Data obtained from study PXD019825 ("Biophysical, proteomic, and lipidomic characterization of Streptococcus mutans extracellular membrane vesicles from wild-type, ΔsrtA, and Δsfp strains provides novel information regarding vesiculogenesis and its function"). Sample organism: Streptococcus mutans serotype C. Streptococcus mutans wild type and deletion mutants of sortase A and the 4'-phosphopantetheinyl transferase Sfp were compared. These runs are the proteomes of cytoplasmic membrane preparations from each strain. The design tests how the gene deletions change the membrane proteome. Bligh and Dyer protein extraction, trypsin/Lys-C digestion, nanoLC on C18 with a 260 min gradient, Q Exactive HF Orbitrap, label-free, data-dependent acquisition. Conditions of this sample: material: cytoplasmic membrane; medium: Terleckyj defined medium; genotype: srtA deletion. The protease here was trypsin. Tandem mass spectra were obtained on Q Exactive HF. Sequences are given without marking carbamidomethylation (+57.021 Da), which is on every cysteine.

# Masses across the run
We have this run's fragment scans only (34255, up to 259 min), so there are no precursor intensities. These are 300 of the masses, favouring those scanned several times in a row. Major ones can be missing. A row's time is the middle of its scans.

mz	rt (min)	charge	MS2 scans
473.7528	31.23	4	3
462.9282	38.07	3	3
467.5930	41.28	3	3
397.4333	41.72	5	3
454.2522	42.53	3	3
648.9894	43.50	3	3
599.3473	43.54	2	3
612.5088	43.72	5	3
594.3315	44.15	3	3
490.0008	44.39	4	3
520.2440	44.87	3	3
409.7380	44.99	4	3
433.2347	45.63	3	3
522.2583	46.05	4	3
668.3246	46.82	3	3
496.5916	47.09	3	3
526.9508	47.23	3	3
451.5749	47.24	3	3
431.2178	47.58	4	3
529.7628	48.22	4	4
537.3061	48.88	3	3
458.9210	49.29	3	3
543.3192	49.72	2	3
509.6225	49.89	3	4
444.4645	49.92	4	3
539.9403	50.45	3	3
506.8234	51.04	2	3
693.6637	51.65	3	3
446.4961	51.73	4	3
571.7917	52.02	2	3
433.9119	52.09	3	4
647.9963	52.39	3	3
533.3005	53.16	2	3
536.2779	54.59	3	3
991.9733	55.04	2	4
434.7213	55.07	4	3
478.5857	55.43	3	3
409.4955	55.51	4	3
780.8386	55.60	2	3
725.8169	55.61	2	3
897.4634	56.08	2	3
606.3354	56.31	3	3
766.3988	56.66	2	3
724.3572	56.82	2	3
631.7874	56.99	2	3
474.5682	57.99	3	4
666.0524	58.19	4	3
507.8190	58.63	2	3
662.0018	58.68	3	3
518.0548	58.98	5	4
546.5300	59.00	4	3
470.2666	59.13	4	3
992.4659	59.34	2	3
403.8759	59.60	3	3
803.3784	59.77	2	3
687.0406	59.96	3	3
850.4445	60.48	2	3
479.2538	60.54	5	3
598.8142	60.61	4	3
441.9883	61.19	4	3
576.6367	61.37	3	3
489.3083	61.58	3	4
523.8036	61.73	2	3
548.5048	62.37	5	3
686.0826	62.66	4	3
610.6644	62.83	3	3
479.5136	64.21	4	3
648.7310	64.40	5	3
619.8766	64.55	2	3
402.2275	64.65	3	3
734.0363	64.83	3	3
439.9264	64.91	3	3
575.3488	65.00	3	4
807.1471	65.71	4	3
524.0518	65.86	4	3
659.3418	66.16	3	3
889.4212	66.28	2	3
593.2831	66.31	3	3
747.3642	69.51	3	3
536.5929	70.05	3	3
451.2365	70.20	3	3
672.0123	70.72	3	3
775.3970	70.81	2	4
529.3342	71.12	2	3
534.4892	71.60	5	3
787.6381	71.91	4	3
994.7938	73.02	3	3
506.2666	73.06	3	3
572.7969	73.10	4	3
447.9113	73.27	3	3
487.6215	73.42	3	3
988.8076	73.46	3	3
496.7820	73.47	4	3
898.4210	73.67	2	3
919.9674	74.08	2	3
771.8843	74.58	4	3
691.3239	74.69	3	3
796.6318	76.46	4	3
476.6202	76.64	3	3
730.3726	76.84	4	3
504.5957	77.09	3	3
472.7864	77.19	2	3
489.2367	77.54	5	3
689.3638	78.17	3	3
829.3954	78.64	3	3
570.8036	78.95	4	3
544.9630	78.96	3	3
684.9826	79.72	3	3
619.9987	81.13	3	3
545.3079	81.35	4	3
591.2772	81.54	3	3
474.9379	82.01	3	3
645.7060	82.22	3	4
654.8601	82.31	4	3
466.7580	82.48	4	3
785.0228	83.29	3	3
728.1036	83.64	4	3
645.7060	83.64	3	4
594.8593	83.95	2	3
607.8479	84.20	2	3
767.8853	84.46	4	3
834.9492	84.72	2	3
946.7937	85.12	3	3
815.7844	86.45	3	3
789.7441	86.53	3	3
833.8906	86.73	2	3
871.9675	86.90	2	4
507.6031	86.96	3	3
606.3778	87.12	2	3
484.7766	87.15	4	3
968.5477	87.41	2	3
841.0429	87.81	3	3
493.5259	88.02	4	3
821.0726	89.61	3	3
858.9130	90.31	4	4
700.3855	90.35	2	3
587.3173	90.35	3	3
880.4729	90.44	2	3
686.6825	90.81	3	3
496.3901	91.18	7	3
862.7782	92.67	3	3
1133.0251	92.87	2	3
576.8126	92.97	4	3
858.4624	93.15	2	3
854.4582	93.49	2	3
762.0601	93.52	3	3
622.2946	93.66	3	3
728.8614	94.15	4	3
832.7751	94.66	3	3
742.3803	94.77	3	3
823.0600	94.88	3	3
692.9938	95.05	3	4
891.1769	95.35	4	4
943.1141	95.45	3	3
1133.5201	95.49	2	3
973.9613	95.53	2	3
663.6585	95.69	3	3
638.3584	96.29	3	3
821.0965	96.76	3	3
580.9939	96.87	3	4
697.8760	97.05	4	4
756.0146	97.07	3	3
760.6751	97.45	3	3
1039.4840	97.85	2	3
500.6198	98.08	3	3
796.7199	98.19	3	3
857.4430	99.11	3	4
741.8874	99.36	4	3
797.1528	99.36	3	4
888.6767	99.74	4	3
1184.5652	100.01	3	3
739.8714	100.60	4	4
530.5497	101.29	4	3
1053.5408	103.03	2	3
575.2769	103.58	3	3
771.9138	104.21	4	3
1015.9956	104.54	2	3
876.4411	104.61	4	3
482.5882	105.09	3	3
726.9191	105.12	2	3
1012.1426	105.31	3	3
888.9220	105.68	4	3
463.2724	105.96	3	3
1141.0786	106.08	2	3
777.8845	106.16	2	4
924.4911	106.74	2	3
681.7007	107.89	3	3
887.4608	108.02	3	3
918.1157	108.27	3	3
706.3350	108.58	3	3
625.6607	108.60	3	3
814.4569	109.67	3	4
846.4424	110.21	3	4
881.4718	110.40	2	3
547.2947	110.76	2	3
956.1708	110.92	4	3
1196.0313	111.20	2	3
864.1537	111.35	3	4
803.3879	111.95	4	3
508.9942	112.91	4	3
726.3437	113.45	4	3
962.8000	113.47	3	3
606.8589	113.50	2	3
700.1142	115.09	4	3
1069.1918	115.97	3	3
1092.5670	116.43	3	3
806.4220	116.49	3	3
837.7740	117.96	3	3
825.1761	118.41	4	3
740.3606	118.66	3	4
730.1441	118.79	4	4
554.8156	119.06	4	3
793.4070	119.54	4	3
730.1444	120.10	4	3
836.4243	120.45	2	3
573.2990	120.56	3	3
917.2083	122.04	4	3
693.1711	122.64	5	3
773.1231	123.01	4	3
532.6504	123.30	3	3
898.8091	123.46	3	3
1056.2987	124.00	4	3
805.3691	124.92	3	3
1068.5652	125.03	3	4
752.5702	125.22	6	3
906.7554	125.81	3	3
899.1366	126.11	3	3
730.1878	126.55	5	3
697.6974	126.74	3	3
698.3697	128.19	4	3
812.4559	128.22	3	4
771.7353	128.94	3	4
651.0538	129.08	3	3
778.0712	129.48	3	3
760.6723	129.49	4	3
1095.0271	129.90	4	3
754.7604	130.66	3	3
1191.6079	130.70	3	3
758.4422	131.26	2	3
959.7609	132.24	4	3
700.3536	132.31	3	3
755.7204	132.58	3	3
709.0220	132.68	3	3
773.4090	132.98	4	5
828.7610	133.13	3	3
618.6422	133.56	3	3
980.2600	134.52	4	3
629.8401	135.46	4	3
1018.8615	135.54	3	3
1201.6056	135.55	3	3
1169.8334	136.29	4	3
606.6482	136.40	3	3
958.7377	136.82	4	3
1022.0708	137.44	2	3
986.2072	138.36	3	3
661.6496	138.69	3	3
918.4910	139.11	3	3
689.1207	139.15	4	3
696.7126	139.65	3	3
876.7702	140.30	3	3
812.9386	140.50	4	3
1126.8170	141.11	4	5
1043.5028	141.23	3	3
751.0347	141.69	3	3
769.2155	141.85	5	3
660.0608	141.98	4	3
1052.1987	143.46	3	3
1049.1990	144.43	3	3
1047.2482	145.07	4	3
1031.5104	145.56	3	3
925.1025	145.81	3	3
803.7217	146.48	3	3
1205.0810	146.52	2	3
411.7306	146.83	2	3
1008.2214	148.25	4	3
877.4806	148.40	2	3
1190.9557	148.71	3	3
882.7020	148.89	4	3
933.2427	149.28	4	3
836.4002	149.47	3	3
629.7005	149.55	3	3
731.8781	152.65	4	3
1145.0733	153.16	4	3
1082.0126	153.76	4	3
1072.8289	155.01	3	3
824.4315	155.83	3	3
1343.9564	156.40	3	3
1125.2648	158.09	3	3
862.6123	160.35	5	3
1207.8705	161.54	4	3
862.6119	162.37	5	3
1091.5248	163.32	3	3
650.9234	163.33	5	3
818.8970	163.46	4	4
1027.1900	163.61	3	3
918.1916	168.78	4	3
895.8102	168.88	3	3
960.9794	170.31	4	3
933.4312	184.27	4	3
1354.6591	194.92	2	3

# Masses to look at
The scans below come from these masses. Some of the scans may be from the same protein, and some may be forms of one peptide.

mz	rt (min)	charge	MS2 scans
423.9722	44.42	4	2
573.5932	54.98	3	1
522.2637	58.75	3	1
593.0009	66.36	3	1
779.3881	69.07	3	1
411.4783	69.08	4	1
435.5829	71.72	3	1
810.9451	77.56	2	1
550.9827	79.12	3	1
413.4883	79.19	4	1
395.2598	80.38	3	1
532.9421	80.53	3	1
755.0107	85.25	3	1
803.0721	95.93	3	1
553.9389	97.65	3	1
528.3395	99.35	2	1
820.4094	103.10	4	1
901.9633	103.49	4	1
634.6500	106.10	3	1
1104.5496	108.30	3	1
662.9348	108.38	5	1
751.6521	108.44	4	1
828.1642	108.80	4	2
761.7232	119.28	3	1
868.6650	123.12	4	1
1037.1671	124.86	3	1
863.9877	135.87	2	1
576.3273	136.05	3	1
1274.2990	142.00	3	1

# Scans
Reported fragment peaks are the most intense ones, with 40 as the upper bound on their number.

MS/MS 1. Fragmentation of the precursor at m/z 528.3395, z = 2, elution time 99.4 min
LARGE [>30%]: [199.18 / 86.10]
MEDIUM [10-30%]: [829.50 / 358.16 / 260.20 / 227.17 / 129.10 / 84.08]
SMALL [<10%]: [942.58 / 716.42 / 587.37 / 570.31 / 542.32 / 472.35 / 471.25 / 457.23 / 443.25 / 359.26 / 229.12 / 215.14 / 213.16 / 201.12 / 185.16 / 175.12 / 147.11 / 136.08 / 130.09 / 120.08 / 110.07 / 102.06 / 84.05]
Interpretation: LLLEDLVLK
Posterior probability: 0.99
From: Manganese transport regulator (IGS65_008620, A0AAX1K1T3)
Assigned peaks:
86.10 → immonium L/I
199.18 → a2
829.50 → y7
129.10 → y1-H2O
227.17 → b2
358.16 → LED internal
84.08 → immonium K-NH3
260.20 → y2
471.25 → LLED internal
716.42 → y6
587.37 → y5
147.11 → y1
201.12 → DL-CO internal
472.35 → y4
942.58 → y8
359.26 → y3
84.05 → immonium E-H2O
457.23 → EDLV internal
229.12 → DL internal
213.16 → LV internal
185.16 → LV-CO internal
130.09 → y1-NH3
102.06 → immonium E

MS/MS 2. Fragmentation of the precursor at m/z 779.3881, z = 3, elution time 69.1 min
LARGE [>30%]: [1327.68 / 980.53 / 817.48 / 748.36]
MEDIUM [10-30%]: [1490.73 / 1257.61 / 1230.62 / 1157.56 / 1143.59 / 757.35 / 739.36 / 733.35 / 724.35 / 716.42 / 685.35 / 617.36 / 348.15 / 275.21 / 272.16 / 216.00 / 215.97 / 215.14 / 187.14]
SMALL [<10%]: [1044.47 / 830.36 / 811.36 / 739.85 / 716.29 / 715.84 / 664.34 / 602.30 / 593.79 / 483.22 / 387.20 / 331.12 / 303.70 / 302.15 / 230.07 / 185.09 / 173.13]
Interpretation: ITDNMTGIYPSYYTVENVKK
Posterior probability: 0.99
From: Aminopeptidase (pepN, Q8DU26)
Assigned peaks:
1327.68 → y11
817.48 → y7
980.53 → y8
1490.73 → y12
1230.62 → y10
1143.59 → y9
187.14 → a2
215.14 → b2
272.16 → TGI internal
617.36 → y5
716.42 → y6
275.21 → y2
348.15 → YPS internal
716.29 → b7-NH3
230.07 → DN internal
664.34 → y11(2+)
185.09 → PS internal
331.12 → TDN internal

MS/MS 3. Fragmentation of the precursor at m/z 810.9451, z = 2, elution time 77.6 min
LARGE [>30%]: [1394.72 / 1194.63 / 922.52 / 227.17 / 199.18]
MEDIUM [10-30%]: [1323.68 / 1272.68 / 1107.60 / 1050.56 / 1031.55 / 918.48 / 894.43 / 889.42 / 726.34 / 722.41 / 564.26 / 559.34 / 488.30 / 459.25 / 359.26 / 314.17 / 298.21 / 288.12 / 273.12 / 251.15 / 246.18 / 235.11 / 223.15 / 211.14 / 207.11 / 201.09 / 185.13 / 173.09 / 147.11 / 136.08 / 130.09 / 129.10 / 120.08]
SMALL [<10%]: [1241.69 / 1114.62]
Interpretation: LLAESGQISYAELVK
Posterior probability: 0.99
From: Aminopeptidase (pepN, Q8DU26)
Assigned peaks:
199.18 → a2
227.17 → b2
1194.63 → y11
1394.72 → y13
922.52 → y8
1107.60 → y10
136.08 → immonium Y
129.10 → y1-H2O
1323.68 → y12
298.21 → b3
201.09 → AE internal
147.11 → y1
207.11 → YA-CO internal
559.34 → y5
273.12 → SGQ internal
314.17 → LAE internal
235.11 → YA internal
488.30 → y4
722.41 → y6
130.09 → y1-NH3
185.13 → LA internal
173.09 → AE-CO internal
288.12 → AES internal
359.26 → y3
246.18 → y2

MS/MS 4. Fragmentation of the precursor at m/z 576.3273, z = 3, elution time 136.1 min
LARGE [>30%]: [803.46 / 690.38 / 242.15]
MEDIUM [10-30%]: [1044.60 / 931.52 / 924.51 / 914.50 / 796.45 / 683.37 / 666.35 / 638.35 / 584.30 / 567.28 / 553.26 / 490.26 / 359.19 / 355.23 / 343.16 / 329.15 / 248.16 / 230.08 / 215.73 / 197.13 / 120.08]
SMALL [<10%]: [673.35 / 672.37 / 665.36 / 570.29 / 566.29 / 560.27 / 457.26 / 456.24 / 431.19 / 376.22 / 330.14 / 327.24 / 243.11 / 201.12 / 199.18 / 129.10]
Interpretation: AGLLNDVLQILSNQTK
Posterior probability: 0.99
From: GTP diphosphokinase (IGS65_007020, A0AAX1K114)
Assigned peaks:
690.38 → y6
803.46 → y7
242.15 → b3
683.37 → b7
666.35 → b7-NH3
343.16 → LND internal
490.26 → y4
248.16 → y2
584.30 → b6
914.50 → y8-NH3
329.15 → NDV internal
931.52 → y8
359.19 → y3-NH3
796.45 → b8
924.51 → b9
567.28 → b6-NH3
230.08 → ND internal
1044.60 → y9
355.23 → b4
376.22 → y3
330.14 → SNQ internal
201.12 → LS internal
327.24 → a4
560.27 → y5-NH3
129.10 → y1-H2O
673.35 → y6-NH3
566.29 → b6-H2O
672.37 → y6-H2O
456.24 → LLND internal
665.36 → b7-H2O
243.11 → NQ internal
431.19 → SNQT internal
457.26 → y8-H2O(2+)

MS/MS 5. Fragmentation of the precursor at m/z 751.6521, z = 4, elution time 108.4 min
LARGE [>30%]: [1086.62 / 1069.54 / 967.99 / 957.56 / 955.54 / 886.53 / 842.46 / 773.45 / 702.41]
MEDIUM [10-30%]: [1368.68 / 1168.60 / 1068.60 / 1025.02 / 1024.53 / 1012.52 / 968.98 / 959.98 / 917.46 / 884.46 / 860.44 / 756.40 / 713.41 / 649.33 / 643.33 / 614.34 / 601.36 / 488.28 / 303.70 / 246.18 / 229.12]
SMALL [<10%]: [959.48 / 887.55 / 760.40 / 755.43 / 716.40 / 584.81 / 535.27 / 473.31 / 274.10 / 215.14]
Interpretation: LKTGDVVEIITNSNSFGPSRDWINIVK as its M+1 isotope
Posterior probability: 0.90
From: GTP diphosphokinase (IGS65_007020, A0AAX1K114)
Assigned peaks:
955.54 → b9
842.46 → b8
967.99 → y17(2+)
917.46 → y16(2+)
1025.02 → y18(2+) M+1
860.44 → y15(2+)
246.18 → y2
614.34 → b6
713.41 → b7
1024.53 → y18(2+)
959.98 → y17-NH3(2+) M+1
959.48 → y17-NH3(2+)
716.40 → y12(2+)
473.31 → y4
274.10 → TGD internal

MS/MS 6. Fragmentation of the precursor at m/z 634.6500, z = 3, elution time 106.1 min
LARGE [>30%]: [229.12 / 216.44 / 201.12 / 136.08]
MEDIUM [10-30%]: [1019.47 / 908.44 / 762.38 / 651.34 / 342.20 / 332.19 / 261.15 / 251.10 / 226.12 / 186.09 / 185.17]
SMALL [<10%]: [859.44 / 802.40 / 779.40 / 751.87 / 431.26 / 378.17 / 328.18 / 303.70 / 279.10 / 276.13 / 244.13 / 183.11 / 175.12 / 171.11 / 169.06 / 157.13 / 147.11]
Interpretation: DLLVDYFQEQGYVANK
Posterior probability: 0.99
From: GTP diphosphokinase (IGS65_007020, A0AAX1K114)
Assigned peaks:
201.12 → a2
229.12 → b2
136.08 → immonium Y
342.20 → b3
651.34 → y6
261.15 → y2
332.19 → y3
908.44 → y8
186.09 → QG internal
762.38 → y7-NH3
251.10 → DY-CO internal
1019.47 → y9-NH3
431.26 → y4
378.17 → VDY internal
328.18 → LVD internal
779.40 → y7
147.11 → y1
279.10 → DY internal
276.13 → FQ internal
171.11 → VA internal
244.13 → y2-NH3

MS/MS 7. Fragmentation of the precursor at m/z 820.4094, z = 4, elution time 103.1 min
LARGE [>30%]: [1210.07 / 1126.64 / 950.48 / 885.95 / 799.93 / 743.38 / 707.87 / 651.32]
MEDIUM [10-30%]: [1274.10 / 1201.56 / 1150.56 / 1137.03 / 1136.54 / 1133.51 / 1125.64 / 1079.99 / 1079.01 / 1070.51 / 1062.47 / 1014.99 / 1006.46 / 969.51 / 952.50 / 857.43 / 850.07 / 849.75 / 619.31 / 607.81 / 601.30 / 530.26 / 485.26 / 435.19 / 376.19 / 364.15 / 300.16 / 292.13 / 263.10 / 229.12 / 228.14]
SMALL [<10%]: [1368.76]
Interpretation: ATFDLALKFDQEEGDIALSNMPEINANRR
Posterior probability: 0.99
From: Aminopeptidase (pepN, Q8DU26)
Assigned peaks:
743.38 → y13(2+)
885.95 → y16(2+)
707.87 → y12(2+)
799.93 → y14(2+)
651.32 → y11(2+)
1210.07 → y21(2+)
950.48 → y17(2+)
300.16 → DLA internal
952.50 → y8-NH3
1136.54 → y20(2+)
435.19 → b4
1014.99 → y18(2+)
228.14 → IN internal
849.75 → y22(3+)
263.10 → FD internal
1070.51 → y19-NH3(2+)
857.43 → y15(2+)
376.19 → FDL internal
485.26 → y8(2+)
229.12 → DL internal
601.30 → b6-H2O
1274.10 → y22(2+)
619.31 → b6
607.81 → y10(2+)
1201.56 → y21-NH3(2+)
1079.01 → y19(2+)
364.15 → TFD internal
969.51 → y8
530.26 → b5-H2O

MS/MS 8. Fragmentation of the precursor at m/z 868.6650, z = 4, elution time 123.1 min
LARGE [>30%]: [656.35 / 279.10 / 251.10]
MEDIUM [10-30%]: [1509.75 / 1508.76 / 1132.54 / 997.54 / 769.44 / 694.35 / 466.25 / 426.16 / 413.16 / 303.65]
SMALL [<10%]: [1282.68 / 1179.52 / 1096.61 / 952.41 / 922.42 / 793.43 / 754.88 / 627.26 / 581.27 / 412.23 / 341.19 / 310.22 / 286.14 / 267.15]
Interpretation: DYFFNSEDTEKFPVIMPEGEVDIIPFAHGK
Posterior probability: 0.90
From: FAD-binding oxidoreductase (IGS65_001360, A0AAX1K337)
Assigned peaks:
656.35 → y6
251.10 → a2
279.10 → b2
997.54 → y9
1509.75 → y14 M+1
1508.76 → y14
426.16 → b3
769.44 → y7
413.16 → PEGE internal
627.26 → PEGEVD internal
341.19 → y3
1282.68 → y12
754.88 → y14(2+)
1096.61 → y10
412.23 → y4
1179.52 → b20-H2O(2+)
286.14 → GEV internal

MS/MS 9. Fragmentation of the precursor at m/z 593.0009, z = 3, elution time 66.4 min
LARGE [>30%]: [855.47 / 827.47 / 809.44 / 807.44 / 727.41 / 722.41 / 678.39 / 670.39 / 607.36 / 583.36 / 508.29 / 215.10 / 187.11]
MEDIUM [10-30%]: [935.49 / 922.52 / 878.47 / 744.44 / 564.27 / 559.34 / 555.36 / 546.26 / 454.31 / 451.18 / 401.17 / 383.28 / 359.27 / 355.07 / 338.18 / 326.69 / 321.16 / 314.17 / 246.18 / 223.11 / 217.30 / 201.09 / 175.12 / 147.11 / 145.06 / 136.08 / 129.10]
Compared with scan 3, this peptide measures about 156.11 Da heavier. The peaks in common include that scan's y1, y2, y3, y5, y6 and y8. Moved by the same mass: that scan's b2 to 383.28 (b3 here), b3 to 454.31 (b4 here).
Interpretation: RLLAESGQISYAELVK
Posterior probability: 0.99
From: Aminopeptidase (pepN, Q8DU26)
Assigned peaks:
855.47 → b8
809.44 → y7
583.36 → b5
827.47 → a8
807.44 → b15-NH3(2+)
727.41 → b7
722.41 → y6
670.39 → b6
454.31 → b4
136.08 → immonium Y
559.34 → y5
922.52 → y8
383.28 → b3
201.09 → AE internal
451.18 → SYAE internal
129.10 → y1-H2O
246.18 → y2
555.36 → a5
147.11 → y1
314.17 → LAE internal
359.27 → y3
145.06 → SG internal
326.69 → b6-H2O(2+)

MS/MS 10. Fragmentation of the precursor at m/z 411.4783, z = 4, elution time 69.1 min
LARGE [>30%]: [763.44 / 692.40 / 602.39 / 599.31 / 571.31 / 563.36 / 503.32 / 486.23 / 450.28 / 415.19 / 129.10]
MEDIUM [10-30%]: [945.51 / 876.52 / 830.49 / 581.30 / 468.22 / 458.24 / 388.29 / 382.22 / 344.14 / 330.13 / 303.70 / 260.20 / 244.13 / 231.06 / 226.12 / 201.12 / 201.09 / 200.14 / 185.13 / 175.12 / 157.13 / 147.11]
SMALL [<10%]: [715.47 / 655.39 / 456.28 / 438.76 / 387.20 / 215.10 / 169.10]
Interpretation: EREALVDDIVDKIK
Posterior probability: 0.90
From: GTP diphosphokinase (IGS65_007020, A0AAX1K114)
Assigned peaks:
486.23 → b4
129.10 → y1-H2O
602.39 → y5
599.31 → b5
571.31 → a5
415.19 → b3
503.32 → y4
945.51 → y8
468.22 → b4-H2O
458.24 → a4
388.29 → y3
244.13 → DK internal
581.30 → b5-H2O
157.13 → AL-CO internal
201.09 → EA internal
231.06 → DD internal
147.11 → y1
330.13 → VDD internal
260.20 → y2
344.14 → DDI internal
830.49 → y7
185.13 → AL internal
456.28 → IVDK internal
215.10 → VD internal
715.47 → y6
387.20 → a3

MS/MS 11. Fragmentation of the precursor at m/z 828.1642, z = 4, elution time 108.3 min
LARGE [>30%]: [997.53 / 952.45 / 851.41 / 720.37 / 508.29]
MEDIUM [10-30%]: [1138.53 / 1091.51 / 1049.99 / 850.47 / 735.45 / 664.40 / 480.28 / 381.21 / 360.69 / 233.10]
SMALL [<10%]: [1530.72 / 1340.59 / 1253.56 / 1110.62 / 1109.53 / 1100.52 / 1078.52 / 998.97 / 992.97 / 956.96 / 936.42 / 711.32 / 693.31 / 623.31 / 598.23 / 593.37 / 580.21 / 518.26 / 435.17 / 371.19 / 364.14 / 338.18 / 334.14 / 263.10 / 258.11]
Interpretation: DATDGVQSVHVAVNHPDEINTLFDAAIVYAK
Posterior probability: 0.90
From: Aminopeptidase (pepN, Q8DU26)
Assigned peaks:
997.53 → y9
850.47 → y8
381.21 → y3
1091.51 → b11-H2O
480.28 → y4
735.45 → y7
1049.99 → b20(2+)
664.40 → y6
593.37 → y5
1100.52 → b21(2+)
992.97 → b19(2+)
936.42 → b18(2+)
1530.72 → b15
1110.62 → y10
1109.53 → b11
258.11 → DAA internal
371.19 → DAAI internal
Probable co-eluting peptide: TMMAYLSSSGNSDWTMPDGLYR (3+, m/z 828.36): b2 233.10, y2 338.18, b3 364.14, b4 435.17, y4 508.29, b5 598.23, y5 623.31, b6 711.32, y6 720.37, y7 851.41, y8 952.45, y9 1138.53, y10 1253.56, y11 1340.59

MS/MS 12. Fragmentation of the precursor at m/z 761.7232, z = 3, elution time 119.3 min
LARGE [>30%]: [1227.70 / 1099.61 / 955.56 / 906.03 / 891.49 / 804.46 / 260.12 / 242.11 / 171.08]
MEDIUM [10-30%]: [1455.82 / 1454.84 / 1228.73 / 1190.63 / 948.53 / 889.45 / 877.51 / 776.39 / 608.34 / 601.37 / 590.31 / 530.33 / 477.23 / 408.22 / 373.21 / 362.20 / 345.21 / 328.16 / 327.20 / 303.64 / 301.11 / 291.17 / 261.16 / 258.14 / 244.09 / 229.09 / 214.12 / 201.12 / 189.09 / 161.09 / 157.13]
Interpretation: NEGALYAAVGFGELSPVTVFNK
Posterior probability: 0.90
From: GTP diphosphokinase (IGS65_007020, A0AAX1K114)
Assigned peaks:
804.46 → y7
891.49 → y8
408.22 → y3
608.34 → y5
244.09 → b2
1190.63 → y11
301.11 → b3
889.45 → b9
261.16 → y2
Probable co-eluting peptide: TSAIVGSLVNIKPLLWLDASGK (3+, m/z 761.44): b2 189.09, b3 260.12, y3 291.17, y4 362.20, b4 373.21, y5 477.23, y6 590.31, y7 776.39, y10 1099.61, y11 1227.70, y13 1454.84

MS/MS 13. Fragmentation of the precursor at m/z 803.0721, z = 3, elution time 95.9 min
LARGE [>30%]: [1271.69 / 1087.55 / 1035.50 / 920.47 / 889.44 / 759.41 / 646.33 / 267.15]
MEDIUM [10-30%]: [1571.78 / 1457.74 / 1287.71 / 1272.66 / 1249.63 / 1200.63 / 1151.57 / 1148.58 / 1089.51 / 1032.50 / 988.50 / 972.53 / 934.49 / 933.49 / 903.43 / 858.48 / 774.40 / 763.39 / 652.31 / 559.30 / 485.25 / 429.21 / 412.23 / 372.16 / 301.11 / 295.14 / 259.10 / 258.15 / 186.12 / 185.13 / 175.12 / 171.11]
Interpretation: FFSGNVAINGEALDNVISFHQK
Posterior probability: 0.99
From: Aminopeptidase (pepN, Q8DU26)
Assigned peaks:
267.15 → a2
646.33 → y5
759.41 → y6
1087.55 → y9
1271.69 → y11
412.23 → y3
1571.78 → y14
295.14 → b2
485.25 → ISFH internal
972.53 → y8
1457.74 → y13
1200.63 → y10
259.10 → SGN internal
301.11 → NGE internal
652.31 → b6
171.11 → VA internal
258.15 → y2-NH3
559.30 → y4
185.13 → AI internal
858.48 → y7

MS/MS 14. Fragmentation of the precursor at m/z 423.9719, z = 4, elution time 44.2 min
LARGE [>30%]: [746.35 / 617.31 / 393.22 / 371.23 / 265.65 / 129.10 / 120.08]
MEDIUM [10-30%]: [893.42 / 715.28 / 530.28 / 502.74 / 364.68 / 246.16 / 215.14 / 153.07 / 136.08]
Interpretation: KEIISTQFESHFAR
Posterior probability: 0.99
From: Aminopeptidase (pepN, Q8DU26)
Assigned peaks:
617.31 → y5
393.22 → y3
371.23 → b3
120.08 → immonium F
265.65 → y4(2+)
746.35 → y6
364.68 → y6-H2O(2+)
246.16 → y2
530.28 → y4
893.42 → y7
502.74 → y8-NH3(2+)

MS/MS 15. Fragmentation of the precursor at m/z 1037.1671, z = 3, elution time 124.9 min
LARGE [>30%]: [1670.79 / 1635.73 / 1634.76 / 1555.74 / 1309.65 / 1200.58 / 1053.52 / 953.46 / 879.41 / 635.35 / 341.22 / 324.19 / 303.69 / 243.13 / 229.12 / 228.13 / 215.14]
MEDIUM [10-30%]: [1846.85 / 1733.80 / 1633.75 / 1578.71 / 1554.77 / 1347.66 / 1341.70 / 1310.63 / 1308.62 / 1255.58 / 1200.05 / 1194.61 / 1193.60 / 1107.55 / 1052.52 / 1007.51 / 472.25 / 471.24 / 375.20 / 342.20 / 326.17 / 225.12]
Interpretation: ELVELQDASNGNAVDFVDSVKEDIFAER
Posterior probability: 0.90
From: GTP diphosphokinase (IGS65_007020, A0AAX1K114)
Assigned peaks:
243.13 → b2
215.14 → a2
324.19 → b3-H2O
635.35 → y5
879.41 → y7
1308.62 → y11
1007.51 → y8
1194.61 → y10 M+1
1193.60 → y10
342.20 → b3
1554.77 → y13
471.24 → b4
375.20 → y3
225.12 → b2-H2O

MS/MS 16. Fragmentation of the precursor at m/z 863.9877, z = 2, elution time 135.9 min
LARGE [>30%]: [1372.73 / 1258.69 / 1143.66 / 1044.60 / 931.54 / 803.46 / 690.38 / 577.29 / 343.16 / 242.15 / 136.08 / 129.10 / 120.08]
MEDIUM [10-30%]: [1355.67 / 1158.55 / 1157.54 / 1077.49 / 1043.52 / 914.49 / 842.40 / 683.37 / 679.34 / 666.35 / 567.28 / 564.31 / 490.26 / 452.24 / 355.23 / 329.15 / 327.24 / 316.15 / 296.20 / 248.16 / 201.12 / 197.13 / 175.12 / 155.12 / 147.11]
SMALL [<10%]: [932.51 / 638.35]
Same neutral mass as scan 4, at another charge and at about the same time. Shared peaks include scan 4's b3, b4, b7, y2, y4, y6, y7 and y9.
Interpretation: AGLLNDVLQILSNQTK
Posterior probability: 0.99
From: GTP diphosphokinase (IGS65_007020, A0AAX1K114)
Assigned peaks:
1044.60 → y9
577.29 → y5
242.15 → b3
690.38 → y6
803.46 → y7
1372.73 → y12
129.10 → y1-H2O
1258.69 → y11
1143.66 → y10
343.16 → LND internal
490.26 → y4
914.49 → y8-NH3
201.12 → LS internal
567.28 → b6-NH3
683.37 → b7
327.24 → a4
147.11 → y1
248.16 → y2
666.35 → b7-NH3
452.24 → b5-NH3
355.23 → b4
329.15 → NDV internal

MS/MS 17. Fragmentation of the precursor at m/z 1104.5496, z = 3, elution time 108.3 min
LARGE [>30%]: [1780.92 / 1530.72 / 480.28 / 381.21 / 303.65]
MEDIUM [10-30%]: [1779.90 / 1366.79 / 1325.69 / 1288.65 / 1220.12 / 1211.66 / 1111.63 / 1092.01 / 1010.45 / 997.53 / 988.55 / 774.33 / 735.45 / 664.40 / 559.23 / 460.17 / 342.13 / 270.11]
Interpretation: DATDGVQSVHVAVNHPDEINTLFDAAIVYAK as its M+2 isotope
Posterior probability: 0.80
From: Aminopeptidase (pepN, Q8DU26), if the peptide is right
Assigned peaks:
381.21 → y3
480.28 → y4
1780.92 → y16 M+1
1530.72 → b15
1325.69 → y12
460.17 → b5
1779.90 → y16
342.13 → PDE internal
1010.45 → b10
997.53 → y9
774.33 → b8
735.45 → y7
1211.66 → y11
1092.01 → b21-NH3(2+)
559.23 → b6
664.40 → y6
270.11 → b3-H2O

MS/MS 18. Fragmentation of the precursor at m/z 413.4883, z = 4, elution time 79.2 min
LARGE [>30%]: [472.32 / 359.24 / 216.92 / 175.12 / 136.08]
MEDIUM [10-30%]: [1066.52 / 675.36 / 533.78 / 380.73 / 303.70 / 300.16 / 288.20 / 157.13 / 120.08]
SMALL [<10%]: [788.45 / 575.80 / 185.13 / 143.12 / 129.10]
Interpretation: KRFDQIYDLIAIR
Posterior probability: 0.99
From: GTP diphosphokinase (IGS65_007020, A0AAX1K114)
Assigned peaks:
359.24 → y3
175.12 → y1
136.08 → immonium Y
472.32 → y4
1066.52 → b8
157.13 → IA-CO internal
120.08 → immonium F
533.78 → b8(2+)
288.20 → y2
675.36 → b5
788.45 → b6
185.13 → IA internal

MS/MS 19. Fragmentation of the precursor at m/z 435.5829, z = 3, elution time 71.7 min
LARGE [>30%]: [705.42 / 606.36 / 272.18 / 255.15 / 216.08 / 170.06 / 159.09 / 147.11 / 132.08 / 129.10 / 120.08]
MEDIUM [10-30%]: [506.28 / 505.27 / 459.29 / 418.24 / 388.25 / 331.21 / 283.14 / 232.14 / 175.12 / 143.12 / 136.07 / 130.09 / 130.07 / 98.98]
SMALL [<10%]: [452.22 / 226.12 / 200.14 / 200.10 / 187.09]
Interpretation: WLGDKVFAAGLK
Posterior probability: 0.90
From: Aminopeptidase (pepN, Q8DU26)
Assigned peaks:
129.10 → y1-H2O
120.08 → immonium F
159.09 → immonium W
606.36 → y6
147.11 → y1
272.18 → a2
705.42 → y7
388.25 → y4
459.29 → y5
130.09 → y1-NH3
200.10 → AAG internal

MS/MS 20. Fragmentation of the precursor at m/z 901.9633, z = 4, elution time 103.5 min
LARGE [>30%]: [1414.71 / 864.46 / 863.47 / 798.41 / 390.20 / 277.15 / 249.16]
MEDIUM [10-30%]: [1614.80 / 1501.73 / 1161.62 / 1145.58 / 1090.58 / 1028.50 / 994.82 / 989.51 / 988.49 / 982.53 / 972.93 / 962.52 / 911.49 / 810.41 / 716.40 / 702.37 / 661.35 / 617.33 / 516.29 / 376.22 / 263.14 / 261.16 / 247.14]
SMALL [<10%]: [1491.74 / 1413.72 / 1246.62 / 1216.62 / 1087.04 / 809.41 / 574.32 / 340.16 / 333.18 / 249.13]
Interpretation: IYVFTPNGAVQELPKDSGPIDFAYAIHTQVGEK
Posterior probability: 0.90
From: GTP diphosphokinase (IGS65_007020, A0AAX1K114)
Assigned peaks:
277.15 → b2
249.16 → a2
798.41 → y7
376.22 → b3
1145.58 → y10
911.49 → y8
982.53 → y9
661.35 → y6
1087.04 → y20(2+)
1216.62 → y11
333.18 → y3
Probable co-eluting peptide: KAEIEEILSANSQEAQVFVTGNIGR (3+, m/z 901.80): y5 516.29, y6 617.33, y7 716.40, y8 863.47, b13 1413.72

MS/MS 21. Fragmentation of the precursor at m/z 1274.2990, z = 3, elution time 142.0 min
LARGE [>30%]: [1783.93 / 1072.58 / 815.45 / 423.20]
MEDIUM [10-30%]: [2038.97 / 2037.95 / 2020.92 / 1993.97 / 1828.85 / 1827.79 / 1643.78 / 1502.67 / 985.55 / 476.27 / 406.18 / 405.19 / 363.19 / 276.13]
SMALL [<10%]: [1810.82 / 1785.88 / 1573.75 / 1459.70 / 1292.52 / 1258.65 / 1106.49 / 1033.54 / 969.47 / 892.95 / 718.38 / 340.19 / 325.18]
Interpretation: QFFIGEYEDQDRLWPIPLNSNWSGLPEILSEK
Posterior probability: 0.90
From: Aminopeptidase (pepN, Q8DU26)
Assigned peaks:
815.45 → y7
423.20 → b3
1783.93 → y16
1072.58 → y10
2020.92 → b16-NH3
476.27 → y4
363.19 → y3
276.13 → b2
2038.97 → b16 M+1
405.19 → b3-H2O
985.55 → y9
2037.95 → b16
406.18 → b3-NH3
1810.82 → b14-NH3
340.19 → LPE internal
718.38 → y6
325.18 → PLN internal
1258.65 → y11

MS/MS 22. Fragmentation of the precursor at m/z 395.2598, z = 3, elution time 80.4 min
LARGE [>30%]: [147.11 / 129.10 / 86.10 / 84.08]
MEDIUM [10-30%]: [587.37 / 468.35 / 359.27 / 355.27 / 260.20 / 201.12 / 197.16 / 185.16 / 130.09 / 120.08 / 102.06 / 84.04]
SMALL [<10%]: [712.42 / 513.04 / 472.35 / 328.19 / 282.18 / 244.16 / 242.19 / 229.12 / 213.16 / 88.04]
Compared with scan 1, the neutral mass is about 128.09 Da heavier. Shared peaks include scan 1's y1, y2, y3, y4 and y5. Shifted by that mass: scan 1's b2 to 355.27 (b3 here).
Interpretation: KLLLEDLVLK
Posterior probability: 0.99
From: Manganese transport regulator (IGS65_008620, A0AAX1K1T3)
Assigned peaks:
86.10 → immonium L/I
84.08 → immonium K-NH3
147.11 → y1
129.10 → y1-H2O
102.06 → immonium E
355.27 → b3
260.20 → y2
84.04 → immonium E-H2O
468.35 → b4
359.27 → y3
130.09 → y1-NH3
201.12 → DL-CO internal
587.37 → y5
185.16 → LV-CO internal
229.12 → DL internal
712.42 → b6
472.35 → y4
213.16 → LV internal
328.19 → DLV internal
242.19 → b2
88.04 → immonium D

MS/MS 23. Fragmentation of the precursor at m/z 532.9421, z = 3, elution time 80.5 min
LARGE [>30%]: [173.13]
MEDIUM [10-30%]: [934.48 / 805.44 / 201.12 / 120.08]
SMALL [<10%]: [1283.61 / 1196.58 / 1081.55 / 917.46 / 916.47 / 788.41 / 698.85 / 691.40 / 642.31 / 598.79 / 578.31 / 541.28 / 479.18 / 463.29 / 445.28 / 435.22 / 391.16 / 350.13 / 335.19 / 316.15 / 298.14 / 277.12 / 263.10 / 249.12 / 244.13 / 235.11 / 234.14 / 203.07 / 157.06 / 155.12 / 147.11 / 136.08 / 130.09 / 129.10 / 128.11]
Interpretation: SILSDFENLDKTSK
Posterior probability: 0.99
From: Aminopeptidase (pepN, Q8DU26)
Assigned peaks:
173.13 → a2
201.12 → b2
120.08 → immonium F
805.44 → y7
934.48 → y8
642.31 → y11(2+)
129.10 → y1-H2O
578.31 → y5
235.11 → DF-CO internal
463.29 → y4
335.19 → y3
1081.55 → y9
316.15 → LSD internal
691.40 → y6
234.14 → y2
1196.58 → y10
698.85 → y12(2+)
147.11 → y1
298.14 → LSD-H2O internal
1283.61 → y11
277.12 → FE internal
541.28 → y9(2+)
598.79 → y10(2+)
788.41 → y7-NH3
350.13 → SDF internal
916.47 → y8-H2O
130.09 → y1-NH3
203.07 → SD internal
917.46 → y8-NH3
249.12 → FE-CO internal
263.10 → DF internal
391.16 → FEN internal
445.28 → y4-H2O
244.13 → DK internal
479.18 → SDFE internal

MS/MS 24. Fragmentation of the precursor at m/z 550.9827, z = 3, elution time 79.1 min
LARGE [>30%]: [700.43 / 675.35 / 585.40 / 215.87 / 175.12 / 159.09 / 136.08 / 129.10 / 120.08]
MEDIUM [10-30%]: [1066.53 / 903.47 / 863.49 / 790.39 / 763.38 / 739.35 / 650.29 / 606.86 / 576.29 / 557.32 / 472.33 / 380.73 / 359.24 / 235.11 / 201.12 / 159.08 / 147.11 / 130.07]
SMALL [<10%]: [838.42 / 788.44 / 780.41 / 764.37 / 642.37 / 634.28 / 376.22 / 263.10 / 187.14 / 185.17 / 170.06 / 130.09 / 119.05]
Same neutral mass as scan 18, in a different charge state and at about the same time. Recurring here: scan 18's b5, b6, b8, y1, y3 and y4.
Interpretation: KRFDQIYDLIAIR
Posterior probability: 0.99
From: GTP diphosphokinase (IGS65_007020, A0AAX1K114)
Assigned peaks:
136.08 → immonium Y
120.08 → immonium F
700.43 → y6
675.35 → b5
175.12 → y1
585.40 → y5
863.49 → y7
359.24 → y3
472.33 → y4
1066.53 → b8
788.44 → b6

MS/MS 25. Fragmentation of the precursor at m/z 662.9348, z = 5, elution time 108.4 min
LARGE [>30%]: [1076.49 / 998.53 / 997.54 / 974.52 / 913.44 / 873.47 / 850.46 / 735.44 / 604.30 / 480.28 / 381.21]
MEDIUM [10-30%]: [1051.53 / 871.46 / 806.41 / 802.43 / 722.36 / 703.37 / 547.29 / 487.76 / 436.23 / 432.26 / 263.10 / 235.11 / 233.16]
Interpretation: DATDGVQSVHVAVNHPDEINTLFDAAIVYAK as its M+1 isotope
Posterior probability: 0.55
From: Aminopeptidase (pepN, Q8DU26), if the peptide is right
Assigned peaks:
997.54 → y9
735.44 → y7
850.46 → y8
381.21 → y3
480.28 → y4

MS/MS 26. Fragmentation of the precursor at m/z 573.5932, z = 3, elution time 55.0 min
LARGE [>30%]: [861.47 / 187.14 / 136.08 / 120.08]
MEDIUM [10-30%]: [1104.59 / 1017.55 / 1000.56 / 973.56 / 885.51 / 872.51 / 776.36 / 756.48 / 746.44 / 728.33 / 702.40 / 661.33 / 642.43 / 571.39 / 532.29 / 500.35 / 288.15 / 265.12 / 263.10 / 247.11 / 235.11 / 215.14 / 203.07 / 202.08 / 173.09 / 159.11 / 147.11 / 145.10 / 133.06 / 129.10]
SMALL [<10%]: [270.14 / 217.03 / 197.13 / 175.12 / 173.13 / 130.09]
Interpretation: RFLDEDSQSESMFK
Posterior probability: 0.90
From: Aminopeptidase (pepN, Q8DU26)
Assigned peaks:
120.08 → immonium F
129.10 → y1-H2O
776.36 → b6
728.33 → y6
147.11 → y1
532.29 → b4
661.33 → b5
130.09 → y1-NH3
Probable co-eluting peptide: TISVTLSGVDGATEIKK (3+, m/z 573.66): b2 215.14, b7 702.40, y7 746.44, y8 861.47, y10 1017.55, y11 1104.59

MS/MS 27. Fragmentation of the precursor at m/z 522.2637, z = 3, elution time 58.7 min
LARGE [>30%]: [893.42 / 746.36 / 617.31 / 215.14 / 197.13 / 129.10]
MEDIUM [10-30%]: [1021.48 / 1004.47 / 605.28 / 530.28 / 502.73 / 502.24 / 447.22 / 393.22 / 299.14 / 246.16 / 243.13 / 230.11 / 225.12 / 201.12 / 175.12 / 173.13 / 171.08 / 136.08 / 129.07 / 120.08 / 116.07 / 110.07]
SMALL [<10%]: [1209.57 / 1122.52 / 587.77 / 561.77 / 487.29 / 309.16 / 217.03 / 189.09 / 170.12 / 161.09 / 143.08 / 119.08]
Relative to scan 14, this peptide measures about 128.09 Da lighter. The peaks in common include scan 14's y2, y3, y4, y5, y6 and y7. Moved by the same mass: that scan's b3 to 243.13 (b2 here).
Interpretation: EIISTQFESHFAR
Posterior probability: 0.99
From: Aminopeptidase (pepN, Q8DU26)
Assigned peaks:
893.42 → y7
215.14 → a2
746.36 → y6
617.31 → y5
502.73 → y8-NH3(2+)
393.22 → y3
175.12 → y1
173.13 → IS-CO internal
201.12 → IS internal
120.08 → immonium F
1021.48 → y8
110.07 → immonium H
502.24 → y8-H2O(2+)
243.13 → b2
530.28 → y4
171.08 → ST-H2O internal
230.11 → TQ internal
605.28 → y10(2+)
246.16 → y2
447.22 → y7(2+)
225.12 → b2-H2O
161.09 → ST-CO internal
1209.57 → y10
189.09 → ST internal
561.77 → y9(2+)
1122.52 → y9
309.16 → y5(2+)

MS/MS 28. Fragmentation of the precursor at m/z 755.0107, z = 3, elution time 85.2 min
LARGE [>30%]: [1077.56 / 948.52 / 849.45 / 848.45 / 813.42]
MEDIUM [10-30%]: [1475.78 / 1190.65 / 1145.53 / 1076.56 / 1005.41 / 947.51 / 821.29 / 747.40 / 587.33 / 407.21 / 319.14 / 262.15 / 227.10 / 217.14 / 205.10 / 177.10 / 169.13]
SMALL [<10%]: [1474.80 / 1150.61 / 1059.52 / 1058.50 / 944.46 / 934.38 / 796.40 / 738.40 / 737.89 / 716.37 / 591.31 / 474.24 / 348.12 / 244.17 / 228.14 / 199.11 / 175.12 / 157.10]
Interpretation: FDQEEGDIALSNMPEINANR
Posterior probability: 0.90
From: Aminopeptidase (pepN, Q8DU26)
Assigned peaks:
813.42 → y7
587.33 → y5
821.29 → b7
1145.53 → y10
407.21 → y7(2+)
1005.41 → b9
1058.50 → y9
175.12 → y1
716.37 → y6
474.24 → y4
944.46 → y8
934.38 → b8
796.40 → y7-NH3

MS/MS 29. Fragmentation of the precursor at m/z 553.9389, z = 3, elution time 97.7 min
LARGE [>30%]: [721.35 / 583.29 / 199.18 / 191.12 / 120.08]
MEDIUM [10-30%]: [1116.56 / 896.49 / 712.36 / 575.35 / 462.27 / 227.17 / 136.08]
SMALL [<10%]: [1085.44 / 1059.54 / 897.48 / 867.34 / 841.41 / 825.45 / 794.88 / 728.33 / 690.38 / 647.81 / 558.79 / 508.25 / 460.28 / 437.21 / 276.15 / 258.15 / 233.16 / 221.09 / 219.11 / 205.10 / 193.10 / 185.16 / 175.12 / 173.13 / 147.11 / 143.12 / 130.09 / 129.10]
Interpretation: AFFEPQLDDLSISR and a sodium ion in place of a proton (+21.982 Da), position not fixed by the fragments
Posterior probability: 0.90
From: Aminopeptidase (pepN, Q8DU26)
Assigned peaks:
120.08 → immonium F
721.35 → y12(2+)
191.12 → a2
583.29 → y10(2+)
462.27 → y4
575.35 → y5
175.12 → y1
219.11 → b2
690.38 → y6
647.81 → y11(2+)
1085.44 → b9
794.88 → y13(2+)

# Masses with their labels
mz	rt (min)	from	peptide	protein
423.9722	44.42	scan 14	KEIISTQFESHFAR	pepN
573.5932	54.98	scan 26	RFLDEDSQSESMFK	pepN
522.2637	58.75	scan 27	EIISTQFESHFAR	pepN
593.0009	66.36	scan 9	RLLAESGQISYAELVK	pepN
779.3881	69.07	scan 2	ITDNMTGIYPSYYTVENVKK	pepN
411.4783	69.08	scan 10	EREALVDDIVDKIK	GTP diphosphokinase (A0AAX1K114)
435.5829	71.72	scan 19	WLGDKVFAAGLK	pepN
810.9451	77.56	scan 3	LLAESGQISYAELVK	pepN
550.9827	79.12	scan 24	KRFDQIYDLIAIR	GTP diphosphokinase (A0AAX1K114)
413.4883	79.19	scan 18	KRFDQIYDLIAIR	GTP diphosphokinase (A0AAX1K114)
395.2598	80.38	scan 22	KLLLEDLVLK	Manganese transport regulator (A0AAX1K1T3)
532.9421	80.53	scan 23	SILSDFENLDKTSK	pepN
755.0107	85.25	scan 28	FDQEEGDIALSNMPEINANR	pepN
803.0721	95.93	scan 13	FFSGNVAINGEALDNVISFHQK	pepN
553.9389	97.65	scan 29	AFFEPQLDDLSISR + a sodium ion in place of a proton (+21.982 Da) (site open)	pepN
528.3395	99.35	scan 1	LLLEDLVLK	Manganese transport regulator (A0AAX1K1T3)
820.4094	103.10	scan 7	ATFDLALKFDQEEGDIALSNMPEINANRR	pepN
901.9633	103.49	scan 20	IYVFTPNGAVQELPKDSGPIDFAYAIHTQVGEK	GTP diphosphokinase (A0AAX1K114)
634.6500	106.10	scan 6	DLLVDYFQEQGYVANK	GTP diphosphokinase (A0AAX1K114)
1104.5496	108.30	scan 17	DATDGVQSVHVAVNHPDEINTLFDAAIVYAK as its M+2 isotope (uncertain)	pepN, if the peptide is right
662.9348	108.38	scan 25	DATDGVQSVHVAVNHPDEINTLFDAAIVYAK as its M+1 isotope (uncertain)	pepN, if the peptide is right
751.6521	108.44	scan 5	LKTGDVVEIITNSNSFGPSRDWINIVK as its M+1 isotope	GTP diphosphokinase (A0AAX1K114)
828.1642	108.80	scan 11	DATDGVQSVHVAVNHPDEINTLFDAAIVYAK	pepN
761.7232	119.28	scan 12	NEGALYAAVGFGELSPVTVFNK	GTP diphosphokinase (A0AAX1K114)
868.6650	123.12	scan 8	DYFFNSEDTEKFPVIMPEGEVDIIPFAHGK	FAD-binding oxidoreductase (A0AAX1K337)
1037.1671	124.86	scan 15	ELVELQDASNGNAVDFVDSVKEDIFAER	GTP diphosphokinase (A0AAX1K114)
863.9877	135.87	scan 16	AGLLNDVLQILSNQTK	GTP diphosphokinase (A0AAX1K114)
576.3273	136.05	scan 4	AGLLNDVLQILSNQTK	GTP diphosphokinase (A0AAX1K114)
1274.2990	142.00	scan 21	QFFIGEYEDQDRLWPIPLNSNWSGLPEILSEK	pepN

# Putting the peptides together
- Scans 1 and 22: 2 peptides of Manganese transport regulator (IGS65_008620, A0AAX1K1T3). These scans cover residues 44-53 of its 217 residues.
- Scans 2, 3, 7, 9, 11, 13, 14, 19, 21, 23, 26, 27, 28 and 29: 14 peptides of Aminopeptidase (pepN, Q8DU26). These scans cover residues 28-49, 94-126, 139-167, 351-381, 392-403, 462-493, 534-547, 555-570, 596-609 and 804-817 of its 849 residues. Scans 17 and 25 may belong here too.
- Scans 4, 5, 6, 10, 12, 15, 16, 18, 20 and 24: 8 peptides of GTP diphosphokinase (IGS65_007020, A0AAX1K114). These scans cover residues 213-226, 257-269, 367-427, 444-470, 496-511, 529-550 and 674-689 of its 740 residues.